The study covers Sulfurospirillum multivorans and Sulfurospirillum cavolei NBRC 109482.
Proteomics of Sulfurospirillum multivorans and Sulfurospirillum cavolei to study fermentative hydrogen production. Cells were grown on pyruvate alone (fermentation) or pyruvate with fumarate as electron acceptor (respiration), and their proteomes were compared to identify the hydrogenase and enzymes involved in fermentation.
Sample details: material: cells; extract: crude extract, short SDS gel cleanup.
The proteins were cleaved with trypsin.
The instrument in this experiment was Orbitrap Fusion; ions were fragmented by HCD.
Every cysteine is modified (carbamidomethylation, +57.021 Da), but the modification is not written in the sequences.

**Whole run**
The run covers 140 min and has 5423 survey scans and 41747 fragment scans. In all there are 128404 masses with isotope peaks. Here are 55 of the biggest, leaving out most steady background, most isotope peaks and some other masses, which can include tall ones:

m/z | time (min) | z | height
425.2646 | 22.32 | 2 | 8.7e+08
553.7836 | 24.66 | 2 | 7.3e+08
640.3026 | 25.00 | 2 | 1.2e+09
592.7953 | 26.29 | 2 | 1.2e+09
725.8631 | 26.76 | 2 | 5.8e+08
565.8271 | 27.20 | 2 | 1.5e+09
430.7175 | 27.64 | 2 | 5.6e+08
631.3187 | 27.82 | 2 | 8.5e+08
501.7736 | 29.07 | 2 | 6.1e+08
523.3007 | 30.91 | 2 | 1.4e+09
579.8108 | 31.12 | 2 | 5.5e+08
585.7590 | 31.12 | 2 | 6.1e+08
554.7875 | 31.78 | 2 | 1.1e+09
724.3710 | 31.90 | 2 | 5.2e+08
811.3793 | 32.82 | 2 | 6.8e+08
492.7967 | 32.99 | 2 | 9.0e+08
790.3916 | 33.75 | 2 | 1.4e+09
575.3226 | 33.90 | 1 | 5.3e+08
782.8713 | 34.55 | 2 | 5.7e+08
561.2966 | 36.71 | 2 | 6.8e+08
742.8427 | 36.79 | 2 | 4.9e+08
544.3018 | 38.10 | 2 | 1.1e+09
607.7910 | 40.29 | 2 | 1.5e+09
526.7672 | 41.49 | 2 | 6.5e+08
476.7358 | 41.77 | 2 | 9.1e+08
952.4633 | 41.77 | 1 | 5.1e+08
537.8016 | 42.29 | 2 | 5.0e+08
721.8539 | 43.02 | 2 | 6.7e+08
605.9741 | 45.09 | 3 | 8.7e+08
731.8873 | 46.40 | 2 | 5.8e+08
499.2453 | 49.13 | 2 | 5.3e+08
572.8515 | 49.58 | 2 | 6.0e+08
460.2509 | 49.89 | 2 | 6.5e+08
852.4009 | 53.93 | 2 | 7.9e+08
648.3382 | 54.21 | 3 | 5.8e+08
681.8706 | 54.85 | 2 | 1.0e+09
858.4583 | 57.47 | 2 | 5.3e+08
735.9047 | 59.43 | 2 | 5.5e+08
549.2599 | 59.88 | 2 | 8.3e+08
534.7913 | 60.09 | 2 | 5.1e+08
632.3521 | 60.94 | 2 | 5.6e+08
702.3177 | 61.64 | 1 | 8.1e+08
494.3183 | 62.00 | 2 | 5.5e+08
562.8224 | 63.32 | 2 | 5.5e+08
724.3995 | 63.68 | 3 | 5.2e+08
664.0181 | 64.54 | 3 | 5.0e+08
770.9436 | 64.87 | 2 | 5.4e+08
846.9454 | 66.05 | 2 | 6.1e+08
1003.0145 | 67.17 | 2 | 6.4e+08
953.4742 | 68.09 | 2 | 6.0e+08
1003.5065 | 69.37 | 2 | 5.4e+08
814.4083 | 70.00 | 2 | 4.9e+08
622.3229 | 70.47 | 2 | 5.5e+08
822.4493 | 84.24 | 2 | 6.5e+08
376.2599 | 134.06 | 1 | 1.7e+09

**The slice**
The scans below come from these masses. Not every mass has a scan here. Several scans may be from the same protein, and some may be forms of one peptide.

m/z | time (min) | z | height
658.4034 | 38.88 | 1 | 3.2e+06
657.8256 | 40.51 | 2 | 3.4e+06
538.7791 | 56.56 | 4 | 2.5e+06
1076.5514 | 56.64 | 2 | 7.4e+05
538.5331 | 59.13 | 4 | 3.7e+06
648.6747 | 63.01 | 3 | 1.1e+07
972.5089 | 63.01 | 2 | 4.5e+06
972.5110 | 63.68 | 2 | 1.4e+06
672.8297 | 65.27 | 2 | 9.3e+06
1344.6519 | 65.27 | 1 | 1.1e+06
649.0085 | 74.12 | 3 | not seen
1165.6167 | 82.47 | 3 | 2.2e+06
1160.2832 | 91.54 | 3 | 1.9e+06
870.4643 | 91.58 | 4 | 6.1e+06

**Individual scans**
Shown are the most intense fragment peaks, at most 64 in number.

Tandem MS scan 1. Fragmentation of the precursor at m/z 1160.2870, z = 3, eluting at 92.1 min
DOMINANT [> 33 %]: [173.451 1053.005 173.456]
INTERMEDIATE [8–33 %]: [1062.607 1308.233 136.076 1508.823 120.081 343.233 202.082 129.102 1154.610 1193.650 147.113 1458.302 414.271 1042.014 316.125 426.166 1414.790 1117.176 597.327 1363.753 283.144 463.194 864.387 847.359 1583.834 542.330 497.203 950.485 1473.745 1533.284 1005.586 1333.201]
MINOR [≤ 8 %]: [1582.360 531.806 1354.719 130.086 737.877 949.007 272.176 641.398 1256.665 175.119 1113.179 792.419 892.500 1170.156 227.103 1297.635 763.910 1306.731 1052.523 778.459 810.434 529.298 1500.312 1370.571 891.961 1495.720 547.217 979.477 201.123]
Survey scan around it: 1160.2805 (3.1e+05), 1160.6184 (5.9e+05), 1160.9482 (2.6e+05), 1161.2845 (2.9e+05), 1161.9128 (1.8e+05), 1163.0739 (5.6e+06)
Assignments:
147.113	y1 +K
343.233	y3 +PV
414.271	y4 +A
542.330	y5 +Q
641.398	y6 +V
778.459	y7 +H
892.500	y8 +N
1005.586	y9 +L
1062.607	y10 +G
531.806	y10 2+
1193.650	y11 +M
597.327	y11 2+
1306.731	y12 +I
1363.753	y13 +G
763.910	y14 2+ +Y
1583.834	y15 +G
792.419	y15 2+
1170.156	y21 2+
1308.233	y23 2+ +YI
1414.790	y25 2+ +NV
1458.302	y26 2+ +S
1508.823	y27 2+ +T
1582.360	y28 2+ +F
202.082	b2 +SN
316.125	b3 +N
463.194	b4 +F
864.387	b8
810.434	b14 2+
891.961	b15 2+ +Y
1533.284	b27 2+
129.102	y1-H2O
130.086	y1-NH3
1500.312	y27-NH3 2+
547.217	b5-NH3
847.359	b8-NH3
1154.610	precursor-NH3 3+
120.081	imm(F)
136.076	imm(Y)
Proposed peptide: SNNFTSNVYIRPLIYLGYGIMGLNHVQAPVK
ID confidence: very high

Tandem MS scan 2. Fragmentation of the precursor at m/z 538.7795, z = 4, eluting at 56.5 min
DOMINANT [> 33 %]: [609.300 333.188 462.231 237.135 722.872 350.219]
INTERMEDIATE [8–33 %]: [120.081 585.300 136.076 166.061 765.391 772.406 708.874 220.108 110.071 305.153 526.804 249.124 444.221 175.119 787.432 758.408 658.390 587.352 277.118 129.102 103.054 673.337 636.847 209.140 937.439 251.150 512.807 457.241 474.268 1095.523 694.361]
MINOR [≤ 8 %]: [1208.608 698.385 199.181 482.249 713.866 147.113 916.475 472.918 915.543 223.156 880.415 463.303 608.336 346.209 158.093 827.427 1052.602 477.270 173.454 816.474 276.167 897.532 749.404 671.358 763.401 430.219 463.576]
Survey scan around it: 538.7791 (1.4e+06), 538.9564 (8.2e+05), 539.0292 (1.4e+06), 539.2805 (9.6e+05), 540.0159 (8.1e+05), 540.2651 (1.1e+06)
Assignments:
175.119	y1 +R
276.167	y2 +T
333.188	y3 +G
462.231	y4 +E
609.300	y5 +F
305.153	y5 2+
765.391	y7 +GV
880.415	y8 +N[+0.9840]
937.439	y9 +G
237.135	b2 +VH
350.219	b3 +I
463.303	b4 +L
915.543	b8
1052.602	b9 +H
526.804	b9 2+
608.336	b10 2+ +Y
636.847	b11 2+ +G
694.361	b12 2+ +N[+0.9840]
722.872	b13 2+ +G
482.249	b13 3+
772.406	b14 2+ +V
158.093	y1-NH3
444.221	y4-H2O
897.532	b8-H2O
713.866	b13-H2O 2+
763.401	b14-H2O 2+
209.140	a2
223.156	HI-CO internal
249.124	FE-CO internal
251.150	HI internal
277.118	FE internal
110.071	imm(H)
120.081	imm(F)
136.076	imm(Y)
Proposed peptide: VHILTHTLHYGN[+0.9840]GVFEGTR
ID confidence: very high

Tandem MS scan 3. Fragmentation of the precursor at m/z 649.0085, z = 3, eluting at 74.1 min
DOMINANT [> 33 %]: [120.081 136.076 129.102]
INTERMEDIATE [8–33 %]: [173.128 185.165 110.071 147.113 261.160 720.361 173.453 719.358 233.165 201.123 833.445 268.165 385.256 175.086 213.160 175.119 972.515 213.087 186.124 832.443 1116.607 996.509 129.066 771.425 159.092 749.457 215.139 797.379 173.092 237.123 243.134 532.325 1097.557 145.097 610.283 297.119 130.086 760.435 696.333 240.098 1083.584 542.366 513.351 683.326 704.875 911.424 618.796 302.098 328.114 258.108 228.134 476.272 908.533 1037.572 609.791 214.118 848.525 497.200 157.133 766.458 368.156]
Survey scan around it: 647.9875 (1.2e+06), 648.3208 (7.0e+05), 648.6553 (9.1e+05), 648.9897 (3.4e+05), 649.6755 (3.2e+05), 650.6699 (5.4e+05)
Assignments:
175.119	y1 +R
766.458	y6
908.533	y8 +AA
1037.572	y9 +E
704.875	y12 2+ +EEL
173.092	b2 +AT
145.097	a2
110.071	imm(H)
136.076	imm(Y)
Proposed peptide: ATYSLEELEAAHIEVLR with an M+1 precursor
ID confidence: moderate

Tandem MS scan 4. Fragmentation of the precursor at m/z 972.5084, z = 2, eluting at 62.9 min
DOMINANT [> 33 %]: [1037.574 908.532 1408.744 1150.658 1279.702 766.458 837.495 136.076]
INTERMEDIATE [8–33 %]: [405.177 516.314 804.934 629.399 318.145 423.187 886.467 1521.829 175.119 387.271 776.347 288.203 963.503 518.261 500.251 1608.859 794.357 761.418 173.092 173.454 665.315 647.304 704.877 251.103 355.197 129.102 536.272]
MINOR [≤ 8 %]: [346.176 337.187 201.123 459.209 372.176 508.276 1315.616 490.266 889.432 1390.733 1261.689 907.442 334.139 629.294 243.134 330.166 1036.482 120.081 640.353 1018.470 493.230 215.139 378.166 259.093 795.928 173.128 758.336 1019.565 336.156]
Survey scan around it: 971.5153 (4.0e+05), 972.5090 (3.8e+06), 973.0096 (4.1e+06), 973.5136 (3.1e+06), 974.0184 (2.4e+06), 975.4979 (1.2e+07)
Assignments:
175.119	y1 +R
288.203	y2 +L
387.271	y3 +V
516.314	y4 +E
629.399	y5 +I
766.458	y6 +H
837.495	y7 +A
908.532	y8 +A
1037.574	y9 +E
1150.658	y10 +L
1279.702	y11 +E
640.353	y11 2+
1408.744	y12 +E
704.877	y12 2+
1521.829	y13 +L
761.418	y13 2+
1608.859	y14 +S
804.934	y14 2+
886.467	y15 2+ +Y
173.092	b2 +AT
336.156	b3 +Y
423.187	b4 +S
536.272	b5 +L
665.315	b6 +E
794.357	b7 +E
907.442	b8 +L
1036.482	b9 +E
1315.616	b12 +AAH
1019.565	y9-H2O
1261.689	y11-H2O
1390.733	y12-H2O
795.928	y14-H2O 2+
318.145	b3-H2O
405.177	b4-H2O
518.261	b5-H2O
647.304	b6-H2O
776.347	b7-H2O
889.432	b8-H2O
1018.470	b9-H2O
508.276	a5
963.503	precursor-H2O 2+
173.128	SL-CO internal
201.123	SL internal
215.139	LE-CO internal
243.134	LE internal
251.103	YS internal
259.093	EE internal
330.166	SLE internal
372.176	LEE internal
459.209	SLEE internal
493.230	YSLE internal
136.076	imm(Y)
Proposed peptide: ATYSLEELEAAHIEVLR
ID confidence: very high

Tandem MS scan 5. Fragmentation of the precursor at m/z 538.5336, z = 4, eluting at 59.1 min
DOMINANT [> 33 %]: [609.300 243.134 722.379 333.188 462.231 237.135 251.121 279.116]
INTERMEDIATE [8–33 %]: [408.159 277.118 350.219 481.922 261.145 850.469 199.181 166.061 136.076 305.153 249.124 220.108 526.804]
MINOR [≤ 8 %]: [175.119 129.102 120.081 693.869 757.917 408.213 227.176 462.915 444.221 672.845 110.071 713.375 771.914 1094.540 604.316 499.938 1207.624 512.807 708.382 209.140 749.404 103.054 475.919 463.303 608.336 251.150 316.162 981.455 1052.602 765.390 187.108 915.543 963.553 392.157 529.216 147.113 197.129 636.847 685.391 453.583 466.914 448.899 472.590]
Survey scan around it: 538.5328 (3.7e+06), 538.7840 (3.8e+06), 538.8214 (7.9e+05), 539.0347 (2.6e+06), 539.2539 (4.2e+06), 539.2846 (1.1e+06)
Compared with scan 2, this peptide measures about 0.98 Da lighter. Recurring here: scan 2's b10 2+, b11 2+, y1, y3, y4, y5, y5 2+ and y7. Shifted by that mass, divided by the ion's charge: that scan's b12 2+ to 693.869, b13 2+ to 722.379, b13 3+ to 481.922, b14 2+ to 771.914.
Assignments:
175.119	y1 +R
333.188	y3 +GT
462.231	y4 +E
609.300	y5 +F
305.153	y5 2+
765.390	y7 +GV
237.135	b2 +VH
350.219	b3 +I
463.303	b4 +L
915.543	b8
1052.602	b9 +H
526.804	b9 2+
608.336	b10 2+ +Y
636.847	b11 2+ +G
693.869	b12 2+ +N
462.915	b12 3+
722.379	b13 2+ +G
481.922	b13 3+
771.914	b14 2+ +V
316.162	y3-NH3
444.221	y4-H2O
713.375	b13-H2O 2+
209.140	a2
199.181	IL-CO internal
227.176	IL internal
249.124	FE-CO internal
251.150	HI internal
277.118	FE internal
392.157	YGNG internal
110.071	imm(H)
120.081	imm(F)
136.076	imm(Y)
Proposed peptide: VHILTHTLHYGNGVFEGTR
ID confidence: very high

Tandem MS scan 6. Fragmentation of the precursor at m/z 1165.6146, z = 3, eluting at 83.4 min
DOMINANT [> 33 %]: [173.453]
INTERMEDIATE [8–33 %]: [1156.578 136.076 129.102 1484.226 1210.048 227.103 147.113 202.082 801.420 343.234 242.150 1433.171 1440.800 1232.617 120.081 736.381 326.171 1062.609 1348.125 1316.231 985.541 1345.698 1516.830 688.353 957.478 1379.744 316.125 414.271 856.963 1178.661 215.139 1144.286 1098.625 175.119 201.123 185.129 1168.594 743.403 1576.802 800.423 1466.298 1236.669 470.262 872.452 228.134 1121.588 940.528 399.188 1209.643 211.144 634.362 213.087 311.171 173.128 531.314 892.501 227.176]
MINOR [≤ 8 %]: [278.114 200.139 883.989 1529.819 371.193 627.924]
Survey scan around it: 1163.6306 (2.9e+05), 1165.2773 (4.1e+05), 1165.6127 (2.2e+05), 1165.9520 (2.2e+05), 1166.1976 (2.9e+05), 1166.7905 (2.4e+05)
Against scan 1, this peptide measures about 15.98 Da heavier. Shared peaks include that scan's b2, b3, y1, y3, y4, y8 and y10. Moved by the same mass, divided by the ion's charge: scan 1's y11 to 1209.643, y13 to 1379.744, y15 2+ to 800.423, y23 2+ to 1316.231, y26 2+ to 1466.298.
Assignments:
147.113	y1 +K
343.234	y3 +PV
414.271	y4 +A
892.501	y8
1062.609	y10 +GL
1209.643	y11 +M[+15.9949]
1379.744	y13 +GI
800.423	y15 2+ +GY
856.963	y16 2+ +L
1316.231	y23 2+
1466.298	y26 2+ +SNV
1516.830	y27 2+ +T
202.082	b2 +SN
316.125	b3 +N
1576.802	b28 2+
129.102	y1-H2O
801.420	b14-H2O 2+
1144.286	precursor-CH4SO 3+
278.114	GYG internal
120.081	imm(F)
136.076	imm(Y)
Proposed peptide: SNNFTSNVYIRPLIYLGYGIM[+15.9949]GLNHVQAPVK
ID confidence: high

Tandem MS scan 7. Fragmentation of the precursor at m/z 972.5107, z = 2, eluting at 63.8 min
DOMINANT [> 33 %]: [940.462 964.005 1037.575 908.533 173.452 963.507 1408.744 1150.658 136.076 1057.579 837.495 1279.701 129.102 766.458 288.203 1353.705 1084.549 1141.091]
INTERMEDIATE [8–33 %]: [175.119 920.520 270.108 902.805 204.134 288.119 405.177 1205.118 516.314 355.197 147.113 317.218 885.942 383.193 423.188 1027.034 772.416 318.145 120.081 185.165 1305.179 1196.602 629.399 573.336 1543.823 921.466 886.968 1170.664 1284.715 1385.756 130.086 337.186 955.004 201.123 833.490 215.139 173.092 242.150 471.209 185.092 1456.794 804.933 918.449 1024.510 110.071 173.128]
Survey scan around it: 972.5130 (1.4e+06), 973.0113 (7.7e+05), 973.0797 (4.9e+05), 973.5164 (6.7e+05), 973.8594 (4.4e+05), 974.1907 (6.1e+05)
Same precursor as scan 4. The peaks in common include scan 4's y6, y7, y8, y9, y10, y11, y12 and y14 2+.
Assignments:
175.119	y1 +R
288.203	y2 +L
516.314	y4 +EV
629.399	y5 +I
766.458	y6 +H
837.495	y7 +A
908.533	y8 +A
1037.575	y9 +E
1150.658	y10 +L
1279.701	y11 +E
1408.744	y12 +E
804.933	y14 2+ +SL
173.092	b2 +AT
423.188	b4 +YS
318.145	b3-H2O
405.177	b4-H2O
963.507	precursor-H2O 2+
173.128	SL-CO internal
201.123	SL internal
110.071	imm(H)
136.076	imm(Y)
964.005	precursor-H2O 2+ iso1
Proposed peptide: ATYSLEELEAAHIEVLR
ID confidence: very high

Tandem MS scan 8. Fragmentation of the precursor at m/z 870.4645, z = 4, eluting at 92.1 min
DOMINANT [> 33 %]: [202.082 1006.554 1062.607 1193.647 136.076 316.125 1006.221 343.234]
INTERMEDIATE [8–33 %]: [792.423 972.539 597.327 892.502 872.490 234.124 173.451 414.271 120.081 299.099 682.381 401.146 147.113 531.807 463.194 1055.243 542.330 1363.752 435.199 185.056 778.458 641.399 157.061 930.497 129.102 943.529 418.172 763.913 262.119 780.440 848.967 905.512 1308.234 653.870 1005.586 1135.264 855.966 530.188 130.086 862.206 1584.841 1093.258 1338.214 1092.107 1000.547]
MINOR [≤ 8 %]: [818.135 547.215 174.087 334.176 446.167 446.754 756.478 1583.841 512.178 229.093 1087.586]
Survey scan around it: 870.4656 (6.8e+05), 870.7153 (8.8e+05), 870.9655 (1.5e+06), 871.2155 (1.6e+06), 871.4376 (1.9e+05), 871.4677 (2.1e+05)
The same neutral mass as scan 1, in a different charge state and at about the same time. Recurring here: scan 1's y10 2+, y11, y11 2+, y13, y14 2+, y15, y15 2+ and y23 2+.
Assignments:
147.113	y1 +K
343.234	y3 +PV
414.271	y4 +A
542.330	y5 +Q
641.399	y6 +V
778.458	y7 +H
892.502	y8 +N
446.754	y8 2+
1005.586	y9 +L
1062.607	y10 +G
531.807	y10 2+
1193.647	y11 +M
597.327	y11 2+
653.870	y12 2+ +I
1363.752	y13 +G
682.381	y13 2+
763.913	y14 2+ +Y
1583.841	y15 +G
792.423	y15 2+
848.967	y16 2+ +L
930.497	y17 2+ +Y
1092.107	y20 2+ +PLI
780.440	y21 3+ +R
818.135	y22 3+ +I
1308.234	y23 2+ +Y
872.490	y23 3+
905.512	y24 3+ +V
943.529	y25 3+ +N
972.539	y26 3+ +S
1006.221	y27 3+ +T
1055.243	y28 3+ +F
1093.258	y29 3+ +N
202.082	b2 +SN
316.125	b3 +N
463.194	b4 +F
129.102	y1-H2O
130.086	y1-NH3
185.056	b2-NH3
299.099	b3-NH3
446.167	b4-NH3
547.215	b5-NH3
174.087	a2
435.199	a4
229.093	NN internal
234.124	NF-CO internal
262.119	NF internal
334.176	YLG internal
120.081	imm(F)
136.076	imm(Y)
1006.554	y27 3+ iso1
1584.841	y15 iso1
Proposed peptide: SNNFTSNVYIRPLIYLGYGIMGLNHVQAPVK
ID confidence: very high

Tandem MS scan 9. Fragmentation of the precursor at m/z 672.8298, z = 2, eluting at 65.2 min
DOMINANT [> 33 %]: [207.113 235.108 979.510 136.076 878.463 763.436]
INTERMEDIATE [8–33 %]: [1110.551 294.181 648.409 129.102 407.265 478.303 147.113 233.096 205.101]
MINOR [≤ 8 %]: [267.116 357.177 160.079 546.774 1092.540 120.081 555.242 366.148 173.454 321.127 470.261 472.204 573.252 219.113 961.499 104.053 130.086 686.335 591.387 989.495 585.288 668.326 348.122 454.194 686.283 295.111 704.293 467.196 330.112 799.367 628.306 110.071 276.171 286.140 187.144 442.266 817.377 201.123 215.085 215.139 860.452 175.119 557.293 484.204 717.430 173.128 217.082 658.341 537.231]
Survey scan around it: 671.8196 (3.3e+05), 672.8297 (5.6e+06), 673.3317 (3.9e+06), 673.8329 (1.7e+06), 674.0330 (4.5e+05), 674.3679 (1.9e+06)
Assignments:
147.113	y1 +K
294.181	y2 +F
407.265	y3 +I
478.303	y4 +A
591.387	y5 +L
648.409	y6 +G
763.436	y7 +N[+0.9840]
878.463	y8 +D
979.510	y9 +T
1110.551	y10 +M
235.108	b2 +AY
366.148	b3 +M
467.196	b4 +T
129.102	y1-H2O
130.086	y1-NH3
276.171	y2-H2O
860.452	y8-H2O
961.499	y9-H2O
1092.540	y10-H2O
546.774	y10-H2O 2+
628.306	y11-H2O 2+
207.113	a2
205.101	MT-CO internal
215.085	MT-H2O internal
217.082	TD internal
233.096	MT internal
267.116	YM-CO internal
286.140	N[+0.9840]GL internal
295.111	YM internal
330.112	MTD-H2O internal
348.122	MTD internal
357.177	N[+0.9840]GLA internal
104.053	imm(M)
120.081	imm(F)
136.076	imm(Y)
Proposed peptide: AYMTDN[+0.9840]GLAIFK
ID confidence: very high

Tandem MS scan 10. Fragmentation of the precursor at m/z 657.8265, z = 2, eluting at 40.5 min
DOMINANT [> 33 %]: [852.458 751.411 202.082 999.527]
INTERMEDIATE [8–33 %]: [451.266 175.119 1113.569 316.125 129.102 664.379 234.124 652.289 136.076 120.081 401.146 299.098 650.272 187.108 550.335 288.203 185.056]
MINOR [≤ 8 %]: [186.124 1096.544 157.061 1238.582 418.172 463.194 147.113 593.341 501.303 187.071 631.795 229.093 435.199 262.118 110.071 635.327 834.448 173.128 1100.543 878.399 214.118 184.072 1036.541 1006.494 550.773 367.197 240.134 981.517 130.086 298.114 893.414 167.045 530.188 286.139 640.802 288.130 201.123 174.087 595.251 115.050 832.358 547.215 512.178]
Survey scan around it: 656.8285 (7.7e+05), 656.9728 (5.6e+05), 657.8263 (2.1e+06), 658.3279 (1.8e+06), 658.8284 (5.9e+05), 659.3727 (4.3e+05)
Compared with scan 8, the neutral mass is about 2164.19 Da lighter. The peaks in common include scan 8's b2, b3 and b4.
Assignments:
175.119	y1 +R
288.203	y2 +I
451.266	y3 +Y
550.335	y4 +V
664.379	y5 +N
751.411	y6 +S
852.458	y7 +T
999.527	y8 +F
1113.569	y9 +N
202.082	b2 +SN
316.125	b3 +N
463.194	b4 +F
834.448	y7-H2O
981.517	y8-H2O
1096.544	y9-NH3
184.072	b2-H2O
185.056	b2-NH3
298.114	b3-H2O
299.098	b3-NH3
547.215	b5-NH3
174.087	a2
288.130	a3
435.199	a4
186.124	NV-CO internal
214.118	NV internal
229.093	NN internal
234.124	NF-CO internal
262.118	NF internal
120.081	imm(F)
136.076	imm(Y)
Proposed peptide: SNNFTSNVYIR
ID confidence: very high

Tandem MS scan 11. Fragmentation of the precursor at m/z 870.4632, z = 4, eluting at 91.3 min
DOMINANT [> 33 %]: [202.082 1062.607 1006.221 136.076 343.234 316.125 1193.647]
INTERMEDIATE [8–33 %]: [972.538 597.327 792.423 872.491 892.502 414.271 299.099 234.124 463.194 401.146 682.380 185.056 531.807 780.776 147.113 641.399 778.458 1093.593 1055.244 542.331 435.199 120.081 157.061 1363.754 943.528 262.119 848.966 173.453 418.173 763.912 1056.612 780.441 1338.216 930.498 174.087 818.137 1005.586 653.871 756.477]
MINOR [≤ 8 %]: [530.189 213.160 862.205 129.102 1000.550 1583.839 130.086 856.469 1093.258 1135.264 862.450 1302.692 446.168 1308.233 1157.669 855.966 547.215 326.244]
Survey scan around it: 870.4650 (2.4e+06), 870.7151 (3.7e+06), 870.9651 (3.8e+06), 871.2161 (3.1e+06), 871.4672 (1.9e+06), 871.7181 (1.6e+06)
The same precursor as scan 8. Shared peaks include that scan's y22 3+, y23 2+, y23 3+, y25 3+, y26 3+, y27 3+, y28 3+ and y29 3+.
Assignments:
147.113	y1 +K
343.234	y3 +PV
414.271	y4 +A
542.331	y5 +Q
641.399	y6 +V
778.458	y7 +H
892.502	y8 +N
1005.586	y9 +L
1062.607	y10 +G
531.807	y10 2+
1193.647	y11 +M
597.327	y11 2+
653.871	y12 2+ +I
1363.754	y13 +G
682.380	y13 2+
763.912	y14 2+ +Y
1583.839	y15 +G
792.423	y15 2+
848.966	y16 2+ +L
930.498	y17 2+ +Y
780.441	y21 3+
818.137	y22 3+ +I
1308.233	y23 2+ +Y
872.491	y23 3+
943.528	y25 3+ +NV
972.538	y26 3+ +S
1006.221	y27 3+ +T
1055.244	y28 3+ +F
1093.258	y29 3+ +N
202.082	b2 +SN
316.125	b3 +N
463.194	b4 +F
129.102	y1-H2O
130.086	y1-NH3
185.056	b2-NH3
299.099	b3-NH3
446.168	b4-NH3
547.215	b5-NH3
174.087	a2
435.199	a4
234.124	NF-CO internal
262.119	NF internal
120.081	imm(F)
136.076	imm(Y)
780.776	y21 3+ iso1
1093.593	y29 3+ iso1
Proposed peptide: SNNFTSNVYIRPLIYLGYGIMGLNHVQAPVK
ID confidence: very high

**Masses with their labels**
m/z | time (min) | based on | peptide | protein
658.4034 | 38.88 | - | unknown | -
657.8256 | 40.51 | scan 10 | SNNFTSNVYIR | ilvE
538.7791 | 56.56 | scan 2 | VHILTHTLHYGN[+0.9840]GVFEGTR | ilvE
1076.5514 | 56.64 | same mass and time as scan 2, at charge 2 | VHILTHTLHYGN[+0.9840]GVFEGTR | ilvE
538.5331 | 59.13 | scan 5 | VHILTHTLHYGNGVFEGTR | ilvE
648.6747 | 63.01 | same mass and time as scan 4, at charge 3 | ATYSLEELEAAHIEVLR | ilvE
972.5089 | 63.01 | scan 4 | ATYSLEELEAAHIEVLR | ilvE
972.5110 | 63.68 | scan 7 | ATYSLEELEAAHIEVLR | ilvE
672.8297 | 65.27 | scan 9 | AYMTDN[+0.9840]GLAIFK | ilvE
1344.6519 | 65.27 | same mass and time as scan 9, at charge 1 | AYMTDN[+0.9840]GLAIFK | ilvE
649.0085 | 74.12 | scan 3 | ATYSLEELEAAHIEVLR with an M+1 precursor (uncertain) | ilvE, if the peptide is right
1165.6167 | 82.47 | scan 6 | SNNFTSNVYIRPLIYLGYGIM[+15.9949]GLNHVQAPVK | ilvE
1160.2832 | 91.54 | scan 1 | SNNFTSNVYIRPLIYLGYGIMGLNHVQAPVK | ilvE
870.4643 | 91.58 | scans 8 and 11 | SNNFTSNVYIRPLIYLGYGIMGLNHVQAPVK | ilvE

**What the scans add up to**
- Scans 1, 2, 4, 5, 6, 7, 8, 9, 10 and 11: 5 peptides of Branched-chain-amino-acid aminotransferase (ilvE, A0AA86DX30). These scans cover residues 21-51 and 70-117 of its 304 residues. Scan 3 may belong here too.